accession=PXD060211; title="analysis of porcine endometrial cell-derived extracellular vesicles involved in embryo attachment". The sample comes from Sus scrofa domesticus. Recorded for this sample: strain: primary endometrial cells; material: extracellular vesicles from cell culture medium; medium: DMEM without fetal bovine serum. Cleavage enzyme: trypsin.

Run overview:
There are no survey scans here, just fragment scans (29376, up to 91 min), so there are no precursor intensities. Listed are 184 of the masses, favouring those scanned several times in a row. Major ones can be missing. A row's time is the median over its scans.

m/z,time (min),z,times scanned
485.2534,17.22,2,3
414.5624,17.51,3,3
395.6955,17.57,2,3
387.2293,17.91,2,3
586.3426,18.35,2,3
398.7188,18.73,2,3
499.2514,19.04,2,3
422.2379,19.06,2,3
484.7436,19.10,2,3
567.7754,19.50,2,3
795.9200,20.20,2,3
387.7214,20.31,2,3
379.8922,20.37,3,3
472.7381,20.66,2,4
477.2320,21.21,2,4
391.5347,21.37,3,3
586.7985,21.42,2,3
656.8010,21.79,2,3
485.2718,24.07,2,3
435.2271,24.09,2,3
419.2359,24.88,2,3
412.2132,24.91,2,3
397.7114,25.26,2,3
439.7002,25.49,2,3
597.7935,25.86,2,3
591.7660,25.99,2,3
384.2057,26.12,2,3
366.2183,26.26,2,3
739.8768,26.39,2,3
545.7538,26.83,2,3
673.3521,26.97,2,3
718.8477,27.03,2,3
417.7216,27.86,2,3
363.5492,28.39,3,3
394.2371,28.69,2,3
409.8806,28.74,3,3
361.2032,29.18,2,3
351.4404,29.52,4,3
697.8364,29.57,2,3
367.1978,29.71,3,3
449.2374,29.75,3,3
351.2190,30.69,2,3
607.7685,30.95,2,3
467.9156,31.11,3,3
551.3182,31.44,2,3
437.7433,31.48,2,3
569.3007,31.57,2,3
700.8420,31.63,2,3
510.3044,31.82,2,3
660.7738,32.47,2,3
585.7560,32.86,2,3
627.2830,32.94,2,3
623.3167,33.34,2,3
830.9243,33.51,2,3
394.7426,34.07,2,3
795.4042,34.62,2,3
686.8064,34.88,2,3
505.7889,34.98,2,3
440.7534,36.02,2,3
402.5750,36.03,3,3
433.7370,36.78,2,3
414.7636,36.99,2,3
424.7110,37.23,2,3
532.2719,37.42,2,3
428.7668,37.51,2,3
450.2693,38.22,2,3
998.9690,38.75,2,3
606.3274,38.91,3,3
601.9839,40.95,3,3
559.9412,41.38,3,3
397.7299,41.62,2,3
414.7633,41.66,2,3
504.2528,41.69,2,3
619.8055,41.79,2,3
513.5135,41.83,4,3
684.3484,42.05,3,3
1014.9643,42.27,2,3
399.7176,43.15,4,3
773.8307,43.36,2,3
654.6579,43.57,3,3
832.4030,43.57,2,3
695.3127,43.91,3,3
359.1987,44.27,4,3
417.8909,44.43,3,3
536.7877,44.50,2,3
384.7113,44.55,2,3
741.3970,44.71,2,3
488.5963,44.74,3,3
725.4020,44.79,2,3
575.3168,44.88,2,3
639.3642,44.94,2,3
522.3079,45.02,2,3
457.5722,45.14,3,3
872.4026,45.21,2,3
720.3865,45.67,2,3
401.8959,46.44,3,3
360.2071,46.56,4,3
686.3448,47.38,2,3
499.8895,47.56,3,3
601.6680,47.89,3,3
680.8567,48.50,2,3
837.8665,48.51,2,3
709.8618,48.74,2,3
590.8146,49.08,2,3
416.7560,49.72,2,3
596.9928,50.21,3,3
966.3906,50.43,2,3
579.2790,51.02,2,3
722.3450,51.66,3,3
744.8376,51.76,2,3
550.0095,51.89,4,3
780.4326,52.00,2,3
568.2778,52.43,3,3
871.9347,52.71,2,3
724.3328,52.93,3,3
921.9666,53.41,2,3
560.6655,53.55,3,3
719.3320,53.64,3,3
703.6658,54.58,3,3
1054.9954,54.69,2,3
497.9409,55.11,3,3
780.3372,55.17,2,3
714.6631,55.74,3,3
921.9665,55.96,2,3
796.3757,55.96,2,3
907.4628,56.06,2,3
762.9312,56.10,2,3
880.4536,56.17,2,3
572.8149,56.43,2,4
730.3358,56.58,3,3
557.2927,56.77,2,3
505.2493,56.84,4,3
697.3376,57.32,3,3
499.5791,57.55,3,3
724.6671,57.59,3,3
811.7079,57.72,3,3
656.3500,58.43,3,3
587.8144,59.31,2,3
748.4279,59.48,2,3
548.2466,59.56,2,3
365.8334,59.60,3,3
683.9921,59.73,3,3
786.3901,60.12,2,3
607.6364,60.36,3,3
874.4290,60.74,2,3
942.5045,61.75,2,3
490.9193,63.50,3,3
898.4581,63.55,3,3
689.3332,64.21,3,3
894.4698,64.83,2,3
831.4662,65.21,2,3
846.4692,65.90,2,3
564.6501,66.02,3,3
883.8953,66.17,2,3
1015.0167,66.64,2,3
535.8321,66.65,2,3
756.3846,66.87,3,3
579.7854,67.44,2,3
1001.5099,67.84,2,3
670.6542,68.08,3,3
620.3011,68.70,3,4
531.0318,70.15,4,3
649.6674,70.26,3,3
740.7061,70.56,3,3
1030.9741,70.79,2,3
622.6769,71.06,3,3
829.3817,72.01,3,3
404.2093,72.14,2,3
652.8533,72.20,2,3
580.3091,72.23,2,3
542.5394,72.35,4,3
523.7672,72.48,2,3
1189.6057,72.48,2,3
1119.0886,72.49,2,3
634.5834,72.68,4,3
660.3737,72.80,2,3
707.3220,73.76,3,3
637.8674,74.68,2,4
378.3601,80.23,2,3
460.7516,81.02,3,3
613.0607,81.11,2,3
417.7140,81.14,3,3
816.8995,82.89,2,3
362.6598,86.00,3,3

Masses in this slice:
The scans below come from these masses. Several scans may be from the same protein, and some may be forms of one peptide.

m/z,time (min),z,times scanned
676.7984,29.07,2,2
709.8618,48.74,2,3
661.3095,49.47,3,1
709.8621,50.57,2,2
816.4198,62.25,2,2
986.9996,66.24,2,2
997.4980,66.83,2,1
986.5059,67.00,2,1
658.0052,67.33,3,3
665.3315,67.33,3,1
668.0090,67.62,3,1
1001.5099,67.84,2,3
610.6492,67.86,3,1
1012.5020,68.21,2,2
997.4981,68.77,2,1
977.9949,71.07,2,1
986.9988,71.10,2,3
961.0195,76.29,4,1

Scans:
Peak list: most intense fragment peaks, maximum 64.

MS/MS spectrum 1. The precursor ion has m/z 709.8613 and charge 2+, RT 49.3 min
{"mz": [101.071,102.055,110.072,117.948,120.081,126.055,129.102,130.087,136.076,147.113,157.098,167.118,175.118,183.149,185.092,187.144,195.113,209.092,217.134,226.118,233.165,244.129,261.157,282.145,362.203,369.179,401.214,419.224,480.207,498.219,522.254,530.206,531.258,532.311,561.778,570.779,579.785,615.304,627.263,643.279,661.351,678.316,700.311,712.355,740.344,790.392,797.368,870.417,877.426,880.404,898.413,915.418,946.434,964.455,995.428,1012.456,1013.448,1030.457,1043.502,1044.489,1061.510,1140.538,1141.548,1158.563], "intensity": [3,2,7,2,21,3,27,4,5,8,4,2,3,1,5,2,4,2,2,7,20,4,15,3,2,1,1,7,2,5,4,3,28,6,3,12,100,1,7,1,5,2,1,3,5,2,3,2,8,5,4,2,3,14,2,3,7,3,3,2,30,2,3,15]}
Peak identities: 147.113 -> y1 +K; 362.203 -> y3 +TN; 419.224 -> y4 +G; 532.311 -> y5 +L; 661.351 -> y6 +E; 790.392 -> y7 +E; 877.426 -> y8 +S; 964.455 -> y9 +S; 1061.510 -> y10 +P; 531.258 -> y10(2+); 579.785 -> y11(2+) +P; 261.157 -> b2 +LF; 1158.563 -> b11; 129.102 -> y1-18; 130.087 -> y1-17; 244.129 -> y2-17; 401.214 -> y4-18; 1043.502 -> y10-18; 1044.489 -> y10-17; 522.254 -> y10-18(2+); 570.779 -> y11-18(2+); 233.165 -> a2; 157.098 -> internal PS-28; 167.118 -> internal PP-28; 185.092 -> internal PS; 195.113 -> internal PP; 282.145 -> internal PPS; 369.179 -> internal PPSS; 498.219 -> internal PPSSE; 530.206 -> internal PSSEE; 627.263 -> internal PPSSEE; 102.055 -> immonium E; 120.081 -> immonium F
Proposed peptide: LFPPSSEELGTNK
Assignment confidence: 99%

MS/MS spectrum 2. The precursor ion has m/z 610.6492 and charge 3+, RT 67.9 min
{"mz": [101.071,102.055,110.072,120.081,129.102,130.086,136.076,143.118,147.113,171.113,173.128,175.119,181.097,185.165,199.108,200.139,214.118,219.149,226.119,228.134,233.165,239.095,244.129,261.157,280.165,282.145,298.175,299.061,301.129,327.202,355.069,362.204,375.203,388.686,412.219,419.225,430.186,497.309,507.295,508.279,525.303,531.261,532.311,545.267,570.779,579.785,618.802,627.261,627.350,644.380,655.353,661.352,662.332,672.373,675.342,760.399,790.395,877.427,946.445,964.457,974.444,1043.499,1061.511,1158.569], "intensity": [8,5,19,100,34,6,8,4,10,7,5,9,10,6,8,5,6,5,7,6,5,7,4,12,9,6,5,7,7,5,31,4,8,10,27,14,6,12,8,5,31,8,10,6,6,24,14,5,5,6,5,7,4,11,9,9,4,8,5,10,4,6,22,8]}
Compared with scan 1, this peptide measures about 411.22 Da heavier. Recurring here: that scan's y5, y6, y7, y8, y9, y10, y10(2+) and y11(2+). Moved by the same mass: scan 1's b2 to 672.373 (b6 here).
Peak identities: 147.113 -> y1 +K; 261.157 -> y2 +N; 362.204 -> y3 +T; 419.225 -> y4 +G; 532.311 -> y5 +L; 661.352 -> y6 +E; 790.395 -> y7 +E; 877.427 -> y8 +S; 964.457 -> y9 +S; 1061.511 -> y10 +P; 531.261 -> y10(2+); 1158.569 -> y11 +P; 579.785 -> y11(2+); 199.108 -> b2 +PT; 298.175 -> b3 +V; 412.219 -> b4 +N; 525.303 -> b5 +L; 672.373 -> b6 +F; 129.102 -> y1-18; 130.086 -> y1-17; 244.129 -> y2-17; 946.445 -> y9-18; 1043.499 -> y10-18; 570.779 -> y11-18(2+); 181.097 -> b2-18; 280.165 -> b3-18; 507.295 -> b5-18; 508.279 -> b5-17; 171.113 -> a2; 497.309 -> a5; 644.380 -> a6; 200.139 -> internal NL-28; 214.118 -> internal VN; 228.134 -> internal NL; 282.145 -> internal PPS; 327.202 -> internal VNL; 375.203 -> internal NLF; 627.261 -> internal PPSSEE; 102.055 -> immonium E; 120.081 -> immonium F
Proposed peptide: PTVNLFPPSSEELGTNK
Assignment confidence: 99%

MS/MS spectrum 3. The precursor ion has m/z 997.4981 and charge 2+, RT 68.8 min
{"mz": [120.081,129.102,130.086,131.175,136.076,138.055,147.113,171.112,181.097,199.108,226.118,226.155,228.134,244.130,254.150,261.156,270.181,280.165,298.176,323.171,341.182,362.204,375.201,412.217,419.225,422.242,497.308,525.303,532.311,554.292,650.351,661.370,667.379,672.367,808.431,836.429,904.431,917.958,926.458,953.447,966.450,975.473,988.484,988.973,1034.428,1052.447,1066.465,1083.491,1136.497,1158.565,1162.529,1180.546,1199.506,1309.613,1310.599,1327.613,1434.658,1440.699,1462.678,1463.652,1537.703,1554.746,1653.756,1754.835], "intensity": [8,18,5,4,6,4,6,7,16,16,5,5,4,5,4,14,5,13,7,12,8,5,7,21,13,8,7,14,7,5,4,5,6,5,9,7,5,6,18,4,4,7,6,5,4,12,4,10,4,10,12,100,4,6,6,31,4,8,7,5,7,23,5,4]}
Compared with scan 2, the neutral mass is about 164.06 Da heavier. Recurring here: that scan's y1, y2, y3, y4 and y5.
Peak identities: 147.113 -> y1 +K; 261.156 -> y2 +N; 362.204 -> y3 +T; 419.225 -> y4 +G; 532.311 -> y5 +L; 1083.491 -> y10; 1180.546 -> y11 +P; 1327.613 -> y12 +F; 1440.699 -> y13 +L; 1554.746 -> y14 +N; 926.458 -> y17(2+) +PTV; 341.182 -> b4; 554.292 -> b6 +VN; 667.379 -> b7 +L; 1462.678 -> b14; 129.102 -> y1-18; 130.086 -> y1-17; 244.130 -> y2-17; 1066.465 -> y10-17; 1162.529 -> y11-18; 1309.613 -> y12-18; 1310.599 -> y12-17; 1537.703 -> y14-17; 323.171 -> b4-18; 422.242 -> b5-18; 650.351 -> b7-17; 988.484 -> prec-18(2+); 988.973 -> prec-17(2+); 171.112 -> internal LG; 181.097 -> internal PT-18; 199.108 -> internal PT; 228.134 -> internal NL; 280.165 -> internal PTV-18; 298.176 -> internal PTV; 375.201 -> internal NLF; 412.217 -> internal PTVN; 525.303 -> internal PTVNL; 672.367 -> internal PTVNLF; 120.081 -> immonium F
Proposed peptide: AAPTVNLFPPSSEELGTNK and a sodium ion in place of a proton (+21.982 Da), position not fixed by the fragments
Assignment confidence: 90%

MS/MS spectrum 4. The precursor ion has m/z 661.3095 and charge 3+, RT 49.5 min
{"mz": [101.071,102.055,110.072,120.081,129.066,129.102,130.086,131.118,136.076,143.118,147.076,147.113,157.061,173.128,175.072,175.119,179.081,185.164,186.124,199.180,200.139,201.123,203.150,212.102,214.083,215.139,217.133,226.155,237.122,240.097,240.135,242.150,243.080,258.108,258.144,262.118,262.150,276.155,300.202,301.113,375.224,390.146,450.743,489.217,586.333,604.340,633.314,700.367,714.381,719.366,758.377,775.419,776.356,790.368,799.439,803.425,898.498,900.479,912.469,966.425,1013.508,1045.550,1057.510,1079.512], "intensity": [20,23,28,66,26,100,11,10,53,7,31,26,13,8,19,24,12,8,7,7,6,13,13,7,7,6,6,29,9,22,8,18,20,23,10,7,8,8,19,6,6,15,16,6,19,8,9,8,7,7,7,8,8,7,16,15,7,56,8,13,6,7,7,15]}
Peak identities: 147.113 -> y1 +K; 276.155 -> y2 +E; 375.224 -> y3 +V; 1013.508 -> y9; 175.072 -> b2 +SS; 129.102 -> y1-18; 130.086 -> y1-17; 258.144 -> y2-18; 157.061 -> b2-18; 301.113 -> b4-18; 147.076 -> a2; 101.071 -> immonium Q; 102.055 -> immonium E; 110.072 -> immonium H; 120.081 -> immonium F
Proposed peptide: SSSGFTC[+71.0371]QVTHQGNTVEK with an M+1 precursor
Assignment confidence: 90%

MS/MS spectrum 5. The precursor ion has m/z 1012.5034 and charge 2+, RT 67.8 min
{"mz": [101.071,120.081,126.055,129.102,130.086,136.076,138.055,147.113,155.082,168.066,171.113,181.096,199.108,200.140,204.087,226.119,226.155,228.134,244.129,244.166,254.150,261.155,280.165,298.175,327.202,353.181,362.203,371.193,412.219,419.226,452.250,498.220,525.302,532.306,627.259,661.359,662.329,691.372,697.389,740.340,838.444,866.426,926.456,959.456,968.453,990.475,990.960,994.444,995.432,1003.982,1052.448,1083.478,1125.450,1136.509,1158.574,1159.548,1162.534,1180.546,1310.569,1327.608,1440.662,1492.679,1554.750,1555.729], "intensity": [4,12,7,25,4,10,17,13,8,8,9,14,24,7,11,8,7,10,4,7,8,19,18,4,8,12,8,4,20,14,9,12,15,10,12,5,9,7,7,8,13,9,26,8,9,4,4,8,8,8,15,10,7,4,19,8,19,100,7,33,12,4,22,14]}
Compared with scan 2, the neutral mass is about 194.07 Da heavier. The peaks in common include that scan's y1, y2, y3, y4, y5 and y6.
Peak identities: 147.113 -> y1 +K; 261.155 -> y2 +N; 362.203 -> y3 +T; 419.226 -> y4 +G; 532.306 -> y5 +L; 661.359 -> y6 +E; 1083.478 -> y10; 1180.546 -> y11 +P; 1327.608 -> y12 +F; 1554.750 -> y14 +NL; 926.456 -> y17(2+) +PTV; 371.193 -> b4; 697.389 -> b7 +VNL; 1492.679 -> b14; 129.102 -> y1-18; 130.086 -> y1-17; 244.129 -> y2-17; 1162.534 -> y11-18; 1310.569 -> y12-17; 968.453 -> y18-17(2+); 155.082 -> b2-18; 353.181 -> b4-18; 452.250 -> b5-18; 1003.982 -> prec-17(2+); 171.113 -> internal LG; 181.096 -> internal TP-18; 199.108 -> internal TP; 200.140 -> internal NL-28; 228.134 -> internal NL; 280.165 -> internal PTV-18; 298.175 -> internal PTV; 327.202 -> internal VNL; 412.219 -> internal PTVN; 525.302 -> internal PTVNL; 120.081 -> immonium F
Proposed peptide: ATPTVNLFPPSSEELGTNK with a sodium ion in place of a proton (+21.982 Da); the site is not settled
Assignment confidence: 90%

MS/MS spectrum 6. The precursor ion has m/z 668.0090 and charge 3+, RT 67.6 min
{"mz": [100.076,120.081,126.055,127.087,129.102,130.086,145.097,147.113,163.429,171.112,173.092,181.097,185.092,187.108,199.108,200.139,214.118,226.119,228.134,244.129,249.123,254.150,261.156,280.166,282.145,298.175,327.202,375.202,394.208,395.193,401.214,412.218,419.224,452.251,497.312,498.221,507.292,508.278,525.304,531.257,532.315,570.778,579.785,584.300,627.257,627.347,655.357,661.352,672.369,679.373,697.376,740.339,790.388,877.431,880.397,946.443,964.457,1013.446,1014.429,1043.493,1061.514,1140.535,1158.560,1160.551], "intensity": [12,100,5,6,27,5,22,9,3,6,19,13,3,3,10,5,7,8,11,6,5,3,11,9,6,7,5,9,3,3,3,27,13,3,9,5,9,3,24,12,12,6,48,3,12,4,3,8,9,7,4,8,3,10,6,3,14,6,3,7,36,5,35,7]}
Compared with scan 5, the neutral mass is about 21.99 Da lighter. Shared peaks include that scan's y1, y2, y4, y5 and y6. Moved by the same mass: scan 5's y10 to 1061.514, y11 to 1158.560.
Peak identities: 147.113 -> y1 +K; 261.156 -> y2 +N; 419.224 -> y4 +GT; 532.315 -> y5 +L; 661.352 -> y6 +E; 790.388 -> y7 +E; 877.431 -> y8 +S; 964.457 -> y9 +S; 1061.514 -> y10 +P; 531.257 -> y10(2+); 1158.560 -> y11 +P; 579.785 -> y11(2+); 173.092 -> b2 +AT; 584.300 -> b6; 129.102 -> y1-18; 130.086 -> y1-17; 244.129 -> y2-17; 401.214 -> y4-18; 946.443 -> y9-18; 1043.493 -> y10-18; 1140.535 -> y11-18; 570.778 -> y11-18(2+); 452.251 -> b5-18; 679.373 -> b7-18; 145.097 -> a2; 171.112 -> internal LG; 181.097 -> internal TP-18; 185.092 -> internal PS; 199.108 -> internal TP; 200.139 -> internal NL-28; 214.118 -> internal VN; 228.134 -> internal NL; 280.166 -> internal PTV-18; 282.145 -> internal PPS; 298.175 -> internal PTV; 327.202 -> internal VNL; 375.202 -> internal NLF; 412.218 -> internal PTVN; 498.221 -> internal PPSSE; 525.304 -> internal PTVNL; 627.257 -> internal PPSSEE; 672.369 -> internal PTVNLF; 120.081 -> immonium F
Proposed peptide: ATPTVNLFPPSSEELGTNK
Assignment confidence: 99%

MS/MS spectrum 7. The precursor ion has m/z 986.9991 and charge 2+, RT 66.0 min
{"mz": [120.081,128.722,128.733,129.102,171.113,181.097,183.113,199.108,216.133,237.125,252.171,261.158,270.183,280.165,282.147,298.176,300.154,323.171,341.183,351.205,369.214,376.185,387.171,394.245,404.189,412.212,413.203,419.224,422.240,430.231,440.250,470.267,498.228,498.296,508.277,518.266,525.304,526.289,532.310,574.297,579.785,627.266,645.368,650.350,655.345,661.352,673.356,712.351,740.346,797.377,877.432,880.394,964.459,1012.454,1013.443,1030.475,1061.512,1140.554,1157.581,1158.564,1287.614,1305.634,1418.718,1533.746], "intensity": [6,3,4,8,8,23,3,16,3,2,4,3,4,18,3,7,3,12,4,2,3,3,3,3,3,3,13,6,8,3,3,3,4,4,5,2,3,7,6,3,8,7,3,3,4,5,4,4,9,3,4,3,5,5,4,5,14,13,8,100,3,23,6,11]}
Against scan 3, this peptide measures about 21.00 Da lighter. The peaks in common include that scan's b4, y2, y4 and y5. Shifted by that mass: that scan's y14 to 1533.746.
Peak identities: 261.158 -> y2 +NK; 419.224 -> y4 +GT; 532.310 -> y5 +L; 661.352 -> y6 +E; 877.432 -> y8 +SE; 964.459 -> y9 +S; 1061.512 -> y10 +P; 1158.564 -> y11 +P; 579.785 -> y11(2+); 1305.634 -> y12 +F; 1418.718 -> y13 +L; 1533.746 -> y14 +N(deam); 341.183 -> b4; 440.250 -> b5 +V; 129.102 -> y1-18; 1140.554 -> y11-18; 1287.614 -> y12-18; 323.171 -> b4-18; 422.240 -> b5-18; 650.350 -> b7-18; 171.113 -> internal LG; 181.097 -> internal PT-18; 199.108 -> internal PT; 280.165 -> internal PTV-18; 282.147 -> internal PPS; 298.176 -> internal PTV; 300.154 -> internal ELG; 369.214 -> internal APTV; 376.185 -> internal N(deam)LF; 413.203 -> internal PTVN(deam); 526.289 -> internal PTVN(deam)L; 627.266 -> internal PPSSEE; 673.356 -> internal PTVN(deam)LF; 120.081 -> immonium F
Proposed peptide: AAPTVN(deam)LFPPSSEELGTNK
Assignment confidence: 99%

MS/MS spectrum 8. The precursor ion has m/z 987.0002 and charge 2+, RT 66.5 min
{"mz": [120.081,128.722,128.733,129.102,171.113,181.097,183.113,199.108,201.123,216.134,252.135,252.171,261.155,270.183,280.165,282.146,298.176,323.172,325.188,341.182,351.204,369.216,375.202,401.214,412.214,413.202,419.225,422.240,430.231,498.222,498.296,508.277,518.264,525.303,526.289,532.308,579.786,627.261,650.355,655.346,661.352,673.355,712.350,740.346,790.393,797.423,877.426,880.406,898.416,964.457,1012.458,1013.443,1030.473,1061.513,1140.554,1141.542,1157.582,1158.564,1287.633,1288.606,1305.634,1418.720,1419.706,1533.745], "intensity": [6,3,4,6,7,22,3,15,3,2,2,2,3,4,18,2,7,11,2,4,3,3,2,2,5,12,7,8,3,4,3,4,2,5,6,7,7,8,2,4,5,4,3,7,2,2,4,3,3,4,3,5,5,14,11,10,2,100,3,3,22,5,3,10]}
The same precursor as scan 7. Recurring here: scan 7's y8, y9, y10, y11, y11(2+), y12, y13 and y14.
Peak identities: 261.155 -> y2 +NK; 419.225 -> y4 +GT; 532.308 -> y5 +L; 661.352 -> y6 +E; 790.393 -> y7 +E; 877.426 -> y8 +S; 964.457 -> y9 +S; 1061.513 -> y10 +P; 1158.564 -> y11 +P; 579.786 -> y11(2+); 1305.634 -> y12 +F; 1418.720 -> y13 +L; 1533.745 -> y14 +N(deam); 341.182 -> b4; 129.102 -> y1-18; 401.214 -> y4-18; 1140.554 -> y11-18; 1141.542 -> y11-17; 1287.633 -> y12-18; 1288.606 -> y12-17; 323.172 -> b4-18; 422.240 -> b5-18; 650.355 -> b7-18; 797.423 -> b8-18; 171.113 -> internal LG; 181.097 -> internal PT-18; 183.113 -> internal TV-18; 199.108 -> internal PT; 201.123 -> internal TV; 280.165 -> internal PTV-18; 282.146 -> internal PPS; 298.176 -> internal PTV; 369.216 -> internal APTV; 413.202 -> internal PTVN(deam); 498.222 -> internal PPSSE; 526.289 -> internal PTVN(deam)L; 627.261 -> internal PPSSEE; 673.355 -> internal PTVN(deam)LF; 120.081 -> immonium F
Proposed peptide: AAPTVN(deam)LFPPSSEELGTNK
Assignment confidence: 98%

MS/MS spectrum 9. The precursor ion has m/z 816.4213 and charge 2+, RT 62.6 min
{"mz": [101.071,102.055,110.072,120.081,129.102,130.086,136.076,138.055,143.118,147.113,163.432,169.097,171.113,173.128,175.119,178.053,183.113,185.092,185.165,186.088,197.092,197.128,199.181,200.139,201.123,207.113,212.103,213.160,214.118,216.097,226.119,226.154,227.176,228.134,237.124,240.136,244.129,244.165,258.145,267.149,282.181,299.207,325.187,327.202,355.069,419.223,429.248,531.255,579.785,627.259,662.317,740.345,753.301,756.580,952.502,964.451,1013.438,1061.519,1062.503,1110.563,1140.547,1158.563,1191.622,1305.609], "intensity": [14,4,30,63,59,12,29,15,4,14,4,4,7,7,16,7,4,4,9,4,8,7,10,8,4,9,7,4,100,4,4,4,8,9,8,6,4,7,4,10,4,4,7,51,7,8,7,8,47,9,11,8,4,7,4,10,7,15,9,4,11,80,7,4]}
Against scan 2, this peptide measures about 198.10 Da lighter. The peaks in common include scan 2's y1, y4, y9, y10, y10(2+), y11 and y11(2+). Shifted by that mass: that scan's b4 to 214.118 (b2 here), b5 to 327.202 (b3 here).
Peak identities: 147.113 -> y1 +K; 419.223 -> y4 +GTN; 964.451 -> y9; 1061.519 -> y10 +P; 531.255 -> y10(2+); 1158.563 -> y11 +P; 579.785 -> y11(2+); 214.118 -> b2 +VN; 327.202 -> b3 +L; 129.102 -> y1-18; 130.086 -> y1-17; 244.129 -> y2-17; 1140.547 -> y11-18; 197.092 -> b2-17; 299.207 -> a3; 143.118 -> internal LG-28; 171.113 -> internal LG; 185.092 -> internal PS; 200.139 -> internal NL-28; 216.097 -> internal TN; 228.134 -> internal NL; 627.259 -> internal PPSSEE; 102.055 -> immonium E; 120.081 -> immonium F
Proposed peptide: VNLFPPSSEELGTNK
Assignment confidence: 99%

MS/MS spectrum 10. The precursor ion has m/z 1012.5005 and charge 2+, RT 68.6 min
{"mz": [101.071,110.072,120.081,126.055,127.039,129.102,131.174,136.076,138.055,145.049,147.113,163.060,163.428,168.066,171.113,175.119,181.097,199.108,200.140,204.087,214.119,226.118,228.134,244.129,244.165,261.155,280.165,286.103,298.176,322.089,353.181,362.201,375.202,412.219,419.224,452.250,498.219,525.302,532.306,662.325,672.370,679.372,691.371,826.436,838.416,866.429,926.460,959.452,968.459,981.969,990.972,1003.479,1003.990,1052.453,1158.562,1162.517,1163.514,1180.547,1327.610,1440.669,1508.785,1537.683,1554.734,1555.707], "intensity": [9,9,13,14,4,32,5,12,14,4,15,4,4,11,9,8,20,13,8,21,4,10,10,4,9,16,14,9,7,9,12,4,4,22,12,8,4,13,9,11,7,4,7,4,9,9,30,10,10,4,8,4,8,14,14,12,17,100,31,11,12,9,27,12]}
The same precursor as scan 5. A modification may sit on another residue here, which would move the fragments between the two sites. Recurring here: scan 5's y2, y3, y4, y5, y11, y12, y14 and y17(2+).
Peak identities: 147.113 -> y1 +K; 261.155 -> y2 +N; 362.201 -> y3 +T; 419.224 -> y4 +G; 532.306 -> y5 +L; 1180.547 -> y11; 1327.610 -> y12 +F; 1554.734 -> y14 +NL; 926.460 -> y17(2+) +PTV; 129.102 -> y1-18; 244.129 -> y2-17; 1162.517 -> y11-18; 1163.514 -> y11-17; 968.459 -> y18-17(2+); 353.181 -> b4-18; 452.250 -> b5-18; 679.372 -> b7-18; 826.436 -> b8-18; 1003.479 -> prec-18(2+); 1003.990 -> prec-17(2+); 171.113 -> internal LG; 181.097 -> internal TP-18; 199.108 -> internal TP; 200.140 -> internal NL-28; 214.119 -> internal VN; 228.134 -> internal NL; 280.165 -> internal PTV-18; 298.176 -> internal PTV; 375.202 -> internal NLF; 412.219 -> internal PTVN; 498.219 -> internal PPSSE; 525.302 -> internal PTVNL; 672.370 -> internal PTVNLF; 120.081 -> immonium F
Proposed peptide: ATPTVNLFPPSSEELGTNK + a sodium ion in place of a proton (+21.982 Da) (site open)
Assignment confidence: 90%

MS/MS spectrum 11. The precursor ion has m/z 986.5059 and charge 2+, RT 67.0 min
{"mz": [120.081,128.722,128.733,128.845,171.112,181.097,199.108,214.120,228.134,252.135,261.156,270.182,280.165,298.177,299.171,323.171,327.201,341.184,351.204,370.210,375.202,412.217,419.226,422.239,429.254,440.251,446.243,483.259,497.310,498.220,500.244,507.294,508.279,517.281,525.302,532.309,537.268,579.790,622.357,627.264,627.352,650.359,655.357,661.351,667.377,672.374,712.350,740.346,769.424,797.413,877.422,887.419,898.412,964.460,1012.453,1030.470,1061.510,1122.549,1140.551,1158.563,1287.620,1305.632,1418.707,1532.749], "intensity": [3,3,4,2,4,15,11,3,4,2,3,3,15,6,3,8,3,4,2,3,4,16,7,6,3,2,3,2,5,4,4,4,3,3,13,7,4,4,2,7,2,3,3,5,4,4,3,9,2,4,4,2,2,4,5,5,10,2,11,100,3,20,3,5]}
Against scan 7, the neutral mass is about 0.99 Da lighter. Recurring here: that scan's y6, y8, y9, y10, y11, y11(2+), y12 and y13. Moved by the same mass: scan 7's y14 to 1532.749.
Peak identities: 261.156 -> y2 +NK; 419.226 -> y4 +GT; 532.309 -> y5 +L; 661.351 -> y6 +E; 877.422 -> y8 +SE; 964.460 -> y9 +S; 1061.510 -> y10 +P; 1158.563 -> y11 +P; 579.790 -> y11(2+); 1305.632 -> y12 +F; 1418.707 -> y13 +L; 1532.749 -> y14 +N; 341.184 -> b4; 440.251 -> b5 +V; 667.377 -> b7 +NL; 1140.551 -> y11-18; 1287.620 -> y12-18; 323.171 -> b4-18; 422.239 -> b5-18; 537.268 -> b6-17; 650.359 -> b7-17; 797.413 -> b8-17; 171.112 -> internal LG; 181.097 -> internal PT-18; 199.108 -> internal PT; 214.120 -> internal VN; 228.134 -> internal NL; 280.165 -> internal PTV-18; 298.177 -> internal PTV; 327.201 -> internal VNL; 375.202 -> internal NLF; 412.217 -> internal PTVN; 498.220 -> internal PPSSE; 525.302 -> internal PTVNL; 627.264 -> internal PPSSEE; 672.374 -> internal PTVNLF; 120.081 -> immonium F
Proposed peptide: AAPTVNLFPPSSEELGTNK
Assignment confidence: 99%

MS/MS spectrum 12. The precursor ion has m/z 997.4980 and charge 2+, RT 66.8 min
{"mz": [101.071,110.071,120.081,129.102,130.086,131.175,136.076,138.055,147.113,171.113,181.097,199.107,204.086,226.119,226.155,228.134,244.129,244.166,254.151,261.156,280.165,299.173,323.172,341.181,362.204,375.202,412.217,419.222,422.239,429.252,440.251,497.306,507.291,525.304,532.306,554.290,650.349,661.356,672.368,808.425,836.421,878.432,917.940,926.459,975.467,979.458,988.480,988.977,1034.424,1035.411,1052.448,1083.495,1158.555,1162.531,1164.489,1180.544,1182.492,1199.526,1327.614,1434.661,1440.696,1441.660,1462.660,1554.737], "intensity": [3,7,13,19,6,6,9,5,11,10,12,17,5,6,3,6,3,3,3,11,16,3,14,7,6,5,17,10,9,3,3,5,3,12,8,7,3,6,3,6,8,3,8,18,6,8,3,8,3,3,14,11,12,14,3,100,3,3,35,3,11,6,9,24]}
The same precursor as scan 3, but 2 min earlier. A modification may sit on another residue here, which would move the fragments between the two sites. Shared peaks include that scan's y4, y5, y10, y11, y12, y13, y14 and y17(2+).
Peak identities: 147.113 -> y1 +K; 261.156 -> y2 +N; 362.204 -> y3 +T; 419.222 -> y4 +G; 532.306 -> y5 +L; 661.356 -> y6 +E; 1083.495 -> y10; 1180.544 -> y11 +P; 1327.614 -> y12 +F; 1440.696 -> y13 +L; 1554.737 -> y14 +N; 926.459 -> y17(2+) +PTV; 341.181 -> b4; 440.251 -> b5 +V; 554.290 -> b6 +N; 129.102 -> y1-18; 130.086 -> y1-17; 244.129 -> y2-17; 1162.531 -> y11-18; 917.940 -> y17-17(2+); 323.172 -> b4-18; 422.239 -> b5-18; 650.349 -> b7-17; 988.480 -> prec-18(2+); 988.977 -> prec-17(2+); 171.113 -> internal LG; 181.097 -> internal PT-18; 199.107 -> internal PT; 228.134 -> internal NL; 375.202 -> internal NLF; 412.217 -> internal PTVN; 525.304 -> internal PTVNL; 672.368 -> internal PTVNLF; 120.081 -> immonium F
Proposed peptide: AAPTVNLFPPSSEELGTNK with a sodium ion in place of a proton (+21.982 Da); the site is not settled
Assignment confidence: 90%

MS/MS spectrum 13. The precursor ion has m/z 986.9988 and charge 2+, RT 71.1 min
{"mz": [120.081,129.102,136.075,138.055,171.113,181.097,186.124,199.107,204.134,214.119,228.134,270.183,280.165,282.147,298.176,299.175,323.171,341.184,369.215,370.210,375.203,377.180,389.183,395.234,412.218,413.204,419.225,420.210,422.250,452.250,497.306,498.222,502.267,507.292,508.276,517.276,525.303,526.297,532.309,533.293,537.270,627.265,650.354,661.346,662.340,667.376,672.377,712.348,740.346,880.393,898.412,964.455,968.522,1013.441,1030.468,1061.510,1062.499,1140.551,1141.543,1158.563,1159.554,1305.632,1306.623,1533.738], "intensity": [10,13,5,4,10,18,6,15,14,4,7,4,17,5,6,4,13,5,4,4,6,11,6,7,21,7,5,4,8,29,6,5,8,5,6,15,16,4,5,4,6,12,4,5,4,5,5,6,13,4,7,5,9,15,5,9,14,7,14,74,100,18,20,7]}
Relative to scan 11, the neutral mass is about 0.99 Da heavier. Recurring here: that scan's b4 and b7. Moved by the same mass: scan 11's y4 to 420.210, y5 to 533.293, y6 to 662.340, y10 to 1062.499, y11 to 1159.554.
Peak identities: 420.210 -> y4; 533.293 -> y5 +L; 662.340 -> y6 +E; 1062.499 -> y10; 1159.554 -> y11 +P; 1306.623 -> y12 +F; 1533.738 -> y14 +NL; 341.184 -> b4; 667.376 -> b7 +VNL; 129.102 -> y1-18; 1141.543 -> y11-18; 323.171 -> b4-18; 537.270 -> b6-17; 650.354 -> b7-17; 280.165 -> internal PTV-18; 282.147 -> internal PPS; 298.176 -> internal PTV; 369.215 -> internal APTV; 375.203 -> internal NLF; 412.218 -> internal PTVN; 498.222 -> internal PPSSE; 525.303 -> internal PTVNL; 627.265 -> internal PPSSEE; 672.377 -> internal PTVNLF; 120.081 -> immonium F
Proposed peptide: AAPTVNLFPPSSEELGTN(deam)K
Assignment confidence: 70%

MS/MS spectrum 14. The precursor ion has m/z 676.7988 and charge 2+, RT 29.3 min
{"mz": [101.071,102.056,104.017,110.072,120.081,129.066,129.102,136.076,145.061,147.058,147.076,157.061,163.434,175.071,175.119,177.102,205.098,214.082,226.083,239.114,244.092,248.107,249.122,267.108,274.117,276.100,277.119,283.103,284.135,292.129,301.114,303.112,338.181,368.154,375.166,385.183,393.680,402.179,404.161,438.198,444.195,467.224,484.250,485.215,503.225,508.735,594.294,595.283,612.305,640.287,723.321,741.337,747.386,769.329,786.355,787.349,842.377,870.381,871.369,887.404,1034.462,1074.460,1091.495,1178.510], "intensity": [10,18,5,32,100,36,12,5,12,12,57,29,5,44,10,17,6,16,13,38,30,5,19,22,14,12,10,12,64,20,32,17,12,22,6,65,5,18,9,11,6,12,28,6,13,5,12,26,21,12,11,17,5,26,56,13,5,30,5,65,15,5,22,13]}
Peak identities: 147.076 -> y1 +Q; 284.135 -> y2 +H; 385.183 -> y3 +T; 484.250 -> y4 +V; 612.305 -> y5 +Q; 786.355 -> y6 +C[+71.0371]; 393.680 -> y6(2+); 887.404 -> y7 +T; 1034.462 -> y8 +F; 1091.495 -> y9 +G; 175.071 -> b2 +SS; 129.066 -> y1-18; 267.108 -> y2-17; 368.154 -> y3-17; 467.224 -> y4-17; 594.294 -> y5-18; 595.283 -> y5-17; 769.329 -> y6-17; 870.381 -> y7-17; 508.735 -> y8-18(2+); 1074.460 -> y9-17; 157.061 -> b2-18; 244.092 -> b3-18; 301.114 -> b4-18; 145.061 -> internal SG; 177.102 -> internal GF-28; 205.098 -> internal GF; 239.114 -> internal TH; 248.107 -> internal TC[+71.0371]-28; 249.122 -> internal FT; 274.117 -> internal SGF-18; 276.100 -> internal TC[+71.0371]; 292.129 -> internal SGF; 303.112 -> internal C[+71.0371]Q; 338.181 -> internal VTH; 402.179 -> internal C[+71.0371]QV; 404.161 -> internal TC[+71.0371]Q; 503.225 -> internal TC[+71.0371]QV; 101.071 -> immonium Q; 110.072 -> immonium H; 120.081 -> immonium F
Proposed peptide: SSSGFTC[+71.0371]QVTHQ
Assignment confidence: 90%

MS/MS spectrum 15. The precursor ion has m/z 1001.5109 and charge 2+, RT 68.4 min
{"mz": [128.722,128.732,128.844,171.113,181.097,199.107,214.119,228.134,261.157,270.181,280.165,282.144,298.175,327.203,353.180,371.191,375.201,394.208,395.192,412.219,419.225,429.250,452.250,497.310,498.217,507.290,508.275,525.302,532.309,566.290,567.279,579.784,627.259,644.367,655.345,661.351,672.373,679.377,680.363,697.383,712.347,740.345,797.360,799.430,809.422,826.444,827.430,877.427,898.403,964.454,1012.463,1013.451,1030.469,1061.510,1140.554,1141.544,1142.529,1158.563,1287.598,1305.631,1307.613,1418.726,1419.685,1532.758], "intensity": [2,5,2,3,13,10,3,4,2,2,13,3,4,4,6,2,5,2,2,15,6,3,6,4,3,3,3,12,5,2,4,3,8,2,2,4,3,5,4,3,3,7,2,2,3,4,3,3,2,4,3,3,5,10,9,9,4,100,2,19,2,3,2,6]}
The same neutral mass as scan 6, in a different charge state. Recurring here: scan 6's y4, y5, y6, y8, y9, y10, y11 and y11(2+).
Peak identities: 261.157 -> y2 +NK; 419.225 -> y4 +GT; 532.309 -> y5 +L; 661.351 -> y6 +E; 877.427 -> y8 +SE; 964.454 -> y9 +S; 1061.510 -> y10 +P; 1158.563 -> y11 +P; 579.784 -> y11(2+); 1305.631 -> y12 +F; 1418.726 -> y13 +L; 1532.758 -> y14 +N; 371.191 -> b4; 697.383 -> b7 +VNL; 1140.554 -> y11-18; 1141.544 -> y11-17; 353.180 -> b4-18; 452.250 -> b5-18; 566.290 -> b6-18; 567.279 -> b6-17; 679.377 -> b7-18; 680.363 -> b7-17; 826.444 -> b8-18; 827.430 -> b8-17; 171.113 -> internal LG; 181.097 -> internal TP-18; 199.107 -> internal TP; 214.119 -> internal VN; 228.134 -> internal NL; 280.165 -> internal PTV-18; 282.144 -> internal PPS; 298.175 -> internal PTV; 327.203 -> internal VNL; 375.201 -> internal NLF; 412.219 -> internal PTVN; 498.217 -> internal PPSSE; 525.302 -> internal PTVNL; 627.259 -> internal PPSSEE; 672.373 -> internal PTVNLF
Proposed peptide: ATPTVNLFPPSSEELGTNK
Assignment confidence: 99%

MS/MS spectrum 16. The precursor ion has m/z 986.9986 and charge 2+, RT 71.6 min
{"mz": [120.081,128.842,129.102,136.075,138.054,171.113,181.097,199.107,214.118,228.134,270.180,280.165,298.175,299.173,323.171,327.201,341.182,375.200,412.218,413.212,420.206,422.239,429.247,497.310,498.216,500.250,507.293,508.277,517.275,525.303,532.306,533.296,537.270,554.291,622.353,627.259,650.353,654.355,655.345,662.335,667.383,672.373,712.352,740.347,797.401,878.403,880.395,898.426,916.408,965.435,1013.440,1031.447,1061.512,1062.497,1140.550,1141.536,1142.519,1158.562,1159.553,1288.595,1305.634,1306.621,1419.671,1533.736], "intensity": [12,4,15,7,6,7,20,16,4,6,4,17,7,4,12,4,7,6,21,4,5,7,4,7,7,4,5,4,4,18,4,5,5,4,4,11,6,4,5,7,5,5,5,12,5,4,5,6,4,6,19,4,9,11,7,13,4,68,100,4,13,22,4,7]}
Compared with scan 11, the neutral mass is about 0.99 Da heavier. Recurring here: that scan's b4 and b7. Shifted by that mass: scan 11's y4 to 420.206, y5 to 533.296, y6 to 662.335, y8 to 878.403, y9 to 965.435.
Peak identities: 420.206 -> y4; 533.296 -> y5 +L; 662.335 -> y6 +E; 878.403 -> y8 +SE; 965.435 -> y9 +S; 1062.497 -> y10 +P; 1159.553 -> y11 +P; 1306.621 -> y12 +F; 1533.736 -> y14 +NL; 341.182 -> b4; 554.291 -> b6 +VN; 667.383 -> b7 +L; 129.102 -> y1-18; 1141.536 -> y11-18; 1142.519 -> y11-17; 1288.595 -> y12-18; 323.171 -> b4-18; 422.239 -> b5-18; 537.270 -> b6-17; 650.353 -> b7-17; 280.165 -> internal PTV-18; 298.175 -> internal PTV; 327.201 -> internal VNL; 375.200 -> internal NLF; 412.218 -> internal PTVN; 498.216 -> internal PPSSE; 525.303 -> internal PTVNL; 627.259 -> internal PPSSEE; 672.373 -> internal PTVNLF; 120.081 -> immonium F
Proposed peptide: AAPTVNLFPPSSEELGTN(deam)K
Assignment confidence: 95%

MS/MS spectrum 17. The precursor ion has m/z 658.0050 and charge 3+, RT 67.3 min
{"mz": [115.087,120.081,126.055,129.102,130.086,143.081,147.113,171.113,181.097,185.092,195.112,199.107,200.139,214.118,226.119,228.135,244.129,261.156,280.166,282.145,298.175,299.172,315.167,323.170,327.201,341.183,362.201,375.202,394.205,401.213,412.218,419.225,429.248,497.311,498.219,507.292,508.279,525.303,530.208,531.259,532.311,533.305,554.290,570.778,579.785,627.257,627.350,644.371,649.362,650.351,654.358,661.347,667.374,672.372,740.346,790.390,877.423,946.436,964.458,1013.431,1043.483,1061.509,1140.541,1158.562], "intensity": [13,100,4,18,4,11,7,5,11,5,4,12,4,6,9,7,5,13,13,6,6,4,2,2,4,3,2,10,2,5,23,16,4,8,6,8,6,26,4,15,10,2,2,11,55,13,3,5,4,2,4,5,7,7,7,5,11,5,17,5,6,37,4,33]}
The same neutral mass as scan 11, in a different charge state and at about the same time. The peaks in common include that scan's y4, y5, y6, y8, y9, y10, y11 and y11(2+).
Peak identities: 147.113 -> y1 +K; 261.156 -> y2 +N; 362.201 -> y3 +T; 419.225 -> y4 +G; 532.311 -> y5 +L; 661.347 -> y6 +E; 790.390 -> y7 +E; 877.423 -> y8 +S; 964.458 -> y9 +S; 1061.509 -> y10 +P; 531.259 -> y10(2+); 1158.562 -> y11 +P; 579.785 -> y11(2+); 143.081 -> b2 +AA; 341.183 -> b4 +PT; 554.290 -> b6 +VN; 667.374 -> b7 +L; 129.102 -> y1-18; 130.086 -> y1-17; 244.129 -> y2-17; 401.213 -> y4-18; 946.436 -> y9-18; 1140.541 -> y11-18; 570.778 -> y11-18(2+); 323.170 -> b4-18; 649.362 -> b7-18; 650.351 -> b7-17; 115.087 -> a2; 171.113 -> internal LG; 181.097 -> internal PT-18; 185.092 -> internal PS; 195.112 -> internal PP; 199.107 -> internal PT; 200.139 -> internal NL-28; 214.118 -> internal VN; 228.135 -> internal NL; 280.166 -> internal PTV-18; 282.145 -> internal PPS; 298.175 -> internal PTV; 315.167 -> internal TVN; 327.201 -> internal VNL; 375.202 -> internal NLF; 412.218 -> internal PTVN; 498.219 -> internal PPSSE; 525.303 -> internal PTVNL; 530.208 -> internal PSSEE; 627.257 -> internal PPSSEE; 672.372 -> internal PTVNLF; 120.081 -> immonium F
Proposed peptide: AAPTVNLFPPSSEELGTNK
Assignment confidence: 99%

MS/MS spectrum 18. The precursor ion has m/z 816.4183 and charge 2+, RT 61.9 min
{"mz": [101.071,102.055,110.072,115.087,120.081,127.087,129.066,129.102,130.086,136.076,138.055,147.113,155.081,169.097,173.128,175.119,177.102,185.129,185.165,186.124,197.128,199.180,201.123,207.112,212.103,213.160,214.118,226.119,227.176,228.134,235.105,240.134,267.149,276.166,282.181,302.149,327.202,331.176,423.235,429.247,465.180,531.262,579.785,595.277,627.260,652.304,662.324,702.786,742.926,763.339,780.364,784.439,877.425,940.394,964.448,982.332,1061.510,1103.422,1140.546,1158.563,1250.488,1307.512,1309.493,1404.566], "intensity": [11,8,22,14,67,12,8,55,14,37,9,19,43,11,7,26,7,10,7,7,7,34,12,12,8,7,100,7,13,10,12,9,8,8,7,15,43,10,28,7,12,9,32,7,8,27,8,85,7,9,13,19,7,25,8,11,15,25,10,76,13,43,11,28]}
Same precursor as scan 9. Recurring here: scan 9's b2, b3, y1, y10, y10(2+), y11 and y11(2+).
Peak identities: 147.113 -> y1 +K; 877.425 -> y8; 1061.510 -> y10 +PS; 531.262 -> y10(2+); 1158.563 -> y11 +P; 579.785 -> y11(2+); 214.118 -> b2 +VN; 327.202 -> b3 +L; 129.102 -> y1-18; 130.086 -> y1-17; 1140.546 -> y11-18; 186.124 -> a2; 627.260 -> internal PPSSEE; 102.055 -> immonium E; 120.081 -> immonium F
Proposed peptide: VNLFPPSSEELGTNK
Assignment confidence: 99%

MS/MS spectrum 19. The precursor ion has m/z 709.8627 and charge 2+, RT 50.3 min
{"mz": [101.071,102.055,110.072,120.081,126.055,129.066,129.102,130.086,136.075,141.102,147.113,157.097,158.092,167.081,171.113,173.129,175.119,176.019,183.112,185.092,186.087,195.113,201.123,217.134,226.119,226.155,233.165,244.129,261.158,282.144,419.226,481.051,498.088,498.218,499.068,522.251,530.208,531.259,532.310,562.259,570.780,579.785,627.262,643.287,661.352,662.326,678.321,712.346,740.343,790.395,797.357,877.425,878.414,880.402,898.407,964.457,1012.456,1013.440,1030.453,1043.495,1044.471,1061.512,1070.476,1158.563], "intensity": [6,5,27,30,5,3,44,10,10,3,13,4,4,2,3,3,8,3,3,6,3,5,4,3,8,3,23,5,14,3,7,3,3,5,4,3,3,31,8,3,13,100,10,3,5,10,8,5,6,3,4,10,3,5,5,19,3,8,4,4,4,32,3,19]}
Same precursor as scan 1. The peaks in common include that scan's y5, y6, y7, y8, y9, y10, y10(2+) and y11(2+).
Peak identities: 147.113 -> y1 +K; 419.226 -> y4 +GTN; 532.310 -> y5 +L; 661.352 -> y6 +E; 790.395 -> y7 +E; 877.425 -> y8 +S; 964.457 -> y9 +S; 1061.512 -> y10 +P; 531.259 -> y10(2+); 579.785 -> y11(2+) +P; 261.158 -> b2 +LF; 1158.563 -> b11; 129.102 -> y1-18; 130.086 -> y1-17; 244.129 -> y2-17; 1043.495 -> y10-18; 522.251 -> y10-18(2+); 570.780 -> y11-18(2+); 233.165 -> a2; 157.097 -> internal PS-28; 167.081 -> internal PS-18; 171.113 -> internal LG; 185.092 -> internal PS; 195.113 -> internal PP; 282.144 -> internal PPS; 498.218 -> internal PPSSE; 530.208 -> internal PSSEE; 627.262 -> internal PPSSEE; 102.055 -> immonium E; 120.081 -> immonium F
Proposed peptide: LFPPSSEELGTNK
Assignment confidence: 99%

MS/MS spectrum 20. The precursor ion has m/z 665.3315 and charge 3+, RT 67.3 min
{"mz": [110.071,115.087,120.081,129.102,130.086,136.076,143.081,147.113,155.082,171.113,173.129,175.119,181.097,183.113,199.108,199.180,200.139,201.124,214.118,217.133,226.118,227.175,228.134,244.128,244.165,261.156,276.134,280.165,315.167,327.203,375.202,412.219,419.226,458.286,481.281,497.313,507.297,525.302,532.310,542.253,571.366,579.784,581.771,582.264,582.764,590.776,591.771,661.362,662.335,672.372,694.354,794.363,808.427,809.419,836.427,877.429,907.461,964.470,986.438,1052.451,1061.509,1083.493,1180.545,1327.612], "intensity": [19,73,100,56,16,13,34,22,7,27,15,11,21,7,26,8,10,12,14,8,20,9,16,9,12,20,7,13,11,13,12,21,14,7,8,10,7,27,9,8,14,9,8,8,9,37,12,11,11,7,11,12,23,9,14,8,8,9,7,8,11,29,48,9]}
Same neutral mass as scan 12, at another charge. The peaks in common include that scan's y1, y2, y4, y5, y10, y11 and y12.
Peak identities: 147.113 -> y1 +K; 261.156 -> y2 +N; 419.226 -> y4 +GT; 532.310 -> y5 +L; 986.438 -> y9; 1083.493 -> y10 +P; 542.253 -> y10(2+); 1180.545 -> y11 +P; 590.776 -> y11(2+); 1327.612 -> y12 +F; 143.081 -> b2 +AA; 129.102 -> y1-18; 130.086 -> y1-17; 244.128 -> y2-17; 794.363 -> y7-18; 581.771 -> y11-18(2+); 582.264 -> y11-17(2+); 115.087 -> a2; 171.113 -> internal LG; 173.129 -> internal TV-28; 181.097 -> internal PT-18; 183.113 -> internal TV-18; 199.108 -> internal PT; 200.139 -> internal NL-28; 201.124 -> internal TV; 214.118 -> internal VN; 228.134 -> internal NL; 315.167 -> internal TVN; 327.203 -> internal VNL; 375.202 -> internal NLF; 412.219 -> internal PTVN; 525.302 -> internal PTVNL; 672.372 -> internal PTVNLF; 120.081 -> immonium F; 582.764 -> y11-17(2+) M+1
Proposed peptide: AAPTVNLFPPSSEELGTNK + a sodium ion in place of a proton (+21.982 Da) (site open)
Assignment confidence: 90%

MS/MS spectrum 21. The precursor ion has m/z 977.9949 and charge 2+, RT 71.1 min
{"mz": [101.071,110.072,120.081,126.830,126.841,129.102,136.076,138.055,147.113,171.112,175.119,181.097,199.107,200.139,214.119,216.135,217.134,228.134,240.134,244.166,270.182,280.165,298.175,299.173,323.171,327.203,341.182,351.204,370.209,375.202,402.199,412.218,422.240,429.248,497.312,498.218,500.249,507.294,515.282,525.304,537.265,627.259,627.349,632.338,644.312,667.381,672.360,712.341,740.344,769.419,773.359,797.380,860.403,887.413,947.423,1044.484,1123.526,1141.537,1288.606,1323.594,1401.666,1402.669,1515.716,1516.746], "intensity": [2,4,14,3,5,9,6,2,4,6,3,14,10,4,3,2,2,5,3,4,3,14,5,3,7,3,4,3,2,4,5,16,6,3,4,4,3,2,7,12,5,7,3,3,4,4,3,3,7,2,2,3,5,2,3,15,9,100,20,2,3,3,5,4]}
Relative to scan 17, this peptide measures about 17.02 Da lighter. The peaks in common include scan 17's b4, b7 and y1. Shifted by that mass: that scan's y4 to 402.199, y5 to 515.282, y7 to 773.359, y8 to 860.403, y9 to 947.423.
Peak identities: 147.113 -> y1 +K; 402.199 -> y4 +GTN(-nh3); 515.282 -> y5 +L; 644.312 -> y6 +E; 773.359 -> y7 +E; 860.403 -> y8 +S; 947.423 -> y9 +S; 1044.484 -> y10 +P; 1141.537 -> y11 +P; 1288.606 -> y12 +F; 1401.666 -> y13 +L; 1515.716 -> y14 +N; 240.134 -> b3 +AAP; 341.182 -> b4 +T; 667.381 -> b7 +VNL; 129.102 -> y1-18; 1123.526 -> y11-18; 323.171 -> b4-18; 422.240 -> b5-18; 537.265 -> b6-17; 171.112 -> internal LG; 181.097 -> internal PT-18; 199.107 -> internal PT; 200.139 -> internal NL-28; 214.119 -> internal VN; 228.134 -> internal NL; 280.165 -> internal PTV-18; 298.175 -> internal PTV; 327.203 -> internal VNL; 375.202 -> internal NLF; 412.218 -> internal PTVN; 498.218 -> internal PPSSE; 525.304 -> internal PTVNL; 627.259 -> internal PPSSEE; 120.081 -> immonium F; 1402.669 -> y13 M+1
Proposed peptide: AAPTVNLFPPSSEELGTN(-nh3)K
Assignment confidence: 70%

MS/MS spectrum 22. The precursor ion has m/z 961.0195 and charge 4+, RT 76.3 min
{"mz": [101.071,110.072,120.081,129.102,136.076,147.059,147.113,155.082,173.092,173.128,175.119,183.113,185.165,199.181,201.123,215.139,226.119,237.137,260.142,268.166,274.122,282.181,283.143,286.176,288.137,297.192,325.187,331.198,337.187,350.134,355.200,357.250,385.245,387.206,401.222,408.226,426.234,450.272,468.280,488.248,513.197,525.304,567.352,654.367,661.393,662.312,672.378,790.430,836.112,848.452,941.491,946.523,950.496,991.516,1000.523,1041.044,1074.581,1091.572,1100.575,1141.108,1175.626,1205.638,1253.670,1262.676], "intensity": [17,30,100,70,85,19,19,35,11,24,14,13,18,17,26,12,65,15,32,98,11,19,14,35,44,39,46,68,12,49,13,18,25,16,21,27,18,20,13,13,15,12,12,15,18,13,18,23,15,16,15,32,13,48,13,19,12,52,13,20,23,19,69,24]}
Peak identities: 175.119 -> y1 +R; 173.092 -> b2 +AT; 286.176 -> b3 +L; 385.245 -> b4 +V; 672.378 -> b6 +C[+71.0371]L; 950.496 -> y18-17(2+); 1262.676 -> y25-18(2+); 155.082 -> b2-18; 268.166 -> b3-18; 654.367 -> b6-18; 357.250 -> a4; 226.119 -> internal PGA; 325.187 -> internal PGAV; 331.198 -> internal TTK; 350.134 -> internal SDF; 387.206 -> internal LVC[+71.0371]; 401.222 -> internal C[+71.0371]LI; 426.234 -> internal PGAVT; 488.248 -> internal TVTW; 513.197 -> internal SDFY; 525.304 -> internal PGAVTV; 101.071 -> immonium Q; 120.081 -> immonium F; 136.076 -> immonium Y
Proposed peptide: ATLVC[+71.0371]LISDFYPGAVTVTWKAGGTTVTQGVETTKPR with an M+2 precursor
Assignment confidence: 55%

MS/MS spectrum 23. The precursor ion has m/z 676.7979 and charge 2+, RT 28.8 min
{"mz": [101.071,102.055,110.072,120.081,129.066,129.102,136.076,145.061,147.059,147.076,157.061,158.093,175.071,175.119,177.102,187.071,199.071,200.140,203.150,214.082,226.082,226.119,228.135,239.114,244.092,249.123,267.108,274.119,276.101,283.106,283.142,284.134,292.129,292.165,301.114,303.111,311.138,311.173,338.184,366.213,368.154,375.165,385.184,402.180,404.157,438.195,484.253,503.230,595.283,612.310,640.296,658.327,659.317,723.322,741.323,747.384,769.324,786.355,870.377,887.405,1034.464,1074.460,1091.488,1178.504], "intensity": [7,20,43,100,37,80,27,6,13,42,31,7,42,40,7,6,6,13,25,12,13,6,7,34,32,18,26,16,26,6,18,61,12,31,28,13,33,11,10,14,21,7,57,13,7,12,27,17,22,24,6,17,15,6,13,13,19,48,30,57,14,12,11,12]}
The same precursor as scan 14. The peaks in common include that scan's y2, y3, y4, y5, y6, y7, y8 and y9.
Peak identities: 147.076 -> y1 +Q; 284.134 -> y2 +H; 385.184 -> y3 +T; 484.253 -> y4 +V; 612.310 -> y5 +Q; 786.355 -> y6 +C[+71.0371]; 887.405 -> y7 +T; 1034.464 -> y8 +F; 1091.488 -> y9 +G; 1178.504 -> y10 +S; 175.071 -> b2 +SS; 129.066 -> y1-18; 267.108 -> y2-17; 368.154 -> y3-17; 595.283 -> y5-17; 769.324 -> y6-17; 870.377 -> y7-17; 1074.460 -> y9-17; 157.061 -> b2-18; 244.092 -> b3-18; 301.114 -> b4-18; 145.061 -> internal SG; 200.140 -> internal QV-28; 228.135 -> internal QV; 239.114 -> internal TH; 249.123 -> internal FT; 274.119 -> internal SGF-18; 276.101 -> internal TC[+71.0371]; 292.129 -> internal SGF; 303.111 -> internal C[+71.0371]Q; 338.184 -> internal VTH; 402.180 -> internal C[+71.0371]QV; 404.157 -> internal TC[+71.0371]Q; 503.230 -> internal TC[+71.0371]QV; 101.071 -> immonium Q; 110.072 -> immonium H; 120.081 -> immonium F
Proposed peptide: SSSGFTC[+71.0371]QVTHQ
Assignment confidence: 90%

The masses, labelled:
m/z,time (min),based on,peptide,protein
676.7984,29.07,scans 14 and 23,SSSGFTC[+71.0371]QVTHQ,a variant or close relative of Ig lambda chain C region (P01846)
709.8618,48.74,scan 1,LFPPSSEELGTNK,Ig lambda chain C region (P01846)
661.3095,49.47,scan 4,SSSGFTC[+71.0371]QVTHQGNTVEK with an M+1 precursor,a variant or close relative of Ig lambda chain C region (P01846)
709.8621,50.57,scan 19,LFPPSSEELGTNK,Ig lambda chain C region (P01846)
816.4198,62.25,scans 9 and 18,VNLFPPSSEELGTNK,Ig lambda chain C region (P01846)
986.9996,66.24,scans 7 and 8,AAPTVN(deam)LFPPSSEELGTNK,Ig lambda chain C region (P01846)
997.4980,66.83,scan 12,AAPTVNLFPPSSEELGTNK with a sodium ion in place of a proton (+21.982 Da); the site is not settled,Ig lambda chain C region (P01846)
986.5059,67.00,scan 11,AAPTVNLFPPSSEELGTNK,Ig lambda chain C region (P01846)
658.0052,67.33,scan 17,AAPTVNLFPPSSEELGTNK,Ig lambda chain C region (P01846)
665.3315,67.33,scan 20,AAPTVNLFPPSSEELGTNK with a sodium ion in place of a proton (+21.982 Da) (unlocalised),Ig lambda chain C region (P01846)
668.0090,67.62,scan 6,ATPTVNLFPPSSEELGTNK,a variant or close relative of Ig lambda chain C region (P01846)
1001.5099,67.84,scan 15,ATPTVNLFPPSSEELGTNK,a variant or close relative of Ig lambda chain C region (P01846)
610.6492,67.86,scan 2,PTVNLFPPSSEELGTNK,Ig lambda chain C region (P01846)
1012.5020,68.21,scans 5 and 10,ATPTVNLFPPSSEELGTNK with a sodium ion in place of a proton (+21.982 Da) (unlocalised),a variant or close relative of Ig lambda chain C region (P01846)
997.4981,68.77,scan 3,"AAPTVNLFPPSSEELGTNK, carrying a sodium ion in place of a proton (+21.982 Da) at an undetermined site",Ig lambda chain C region (P01846)
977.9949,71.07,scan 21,AAPTVNLFPPSSEELGTN(-nh3)K (uncertain),"Ig lambda chain C region (P01846), if the peptide is right"
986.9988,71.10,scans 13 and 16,AAPTVNLFPPSSEELGTN(deam)K,Ig lambda chain C region (P01846)
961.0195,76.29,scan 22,ATLVC[+71.0371]LISDFYPGAVTVTWKAGGTTVTQGVETTKPR with an M+2 precursor (uncertain),"a variant or close relative of Ig lambda chain C region (P01846), if the peptide is right"

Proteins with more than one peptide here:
- Scans 1, 2, 3, 4, 5, 6, 7, 8, 9, 10, 11, 12, 14, 15, 16, 17, 18, 19, 20 and 23: 7 peptides of Ig lambda chain C region (P01846) or of its close relatives. Scans 13, 21 and 22 may belong here too.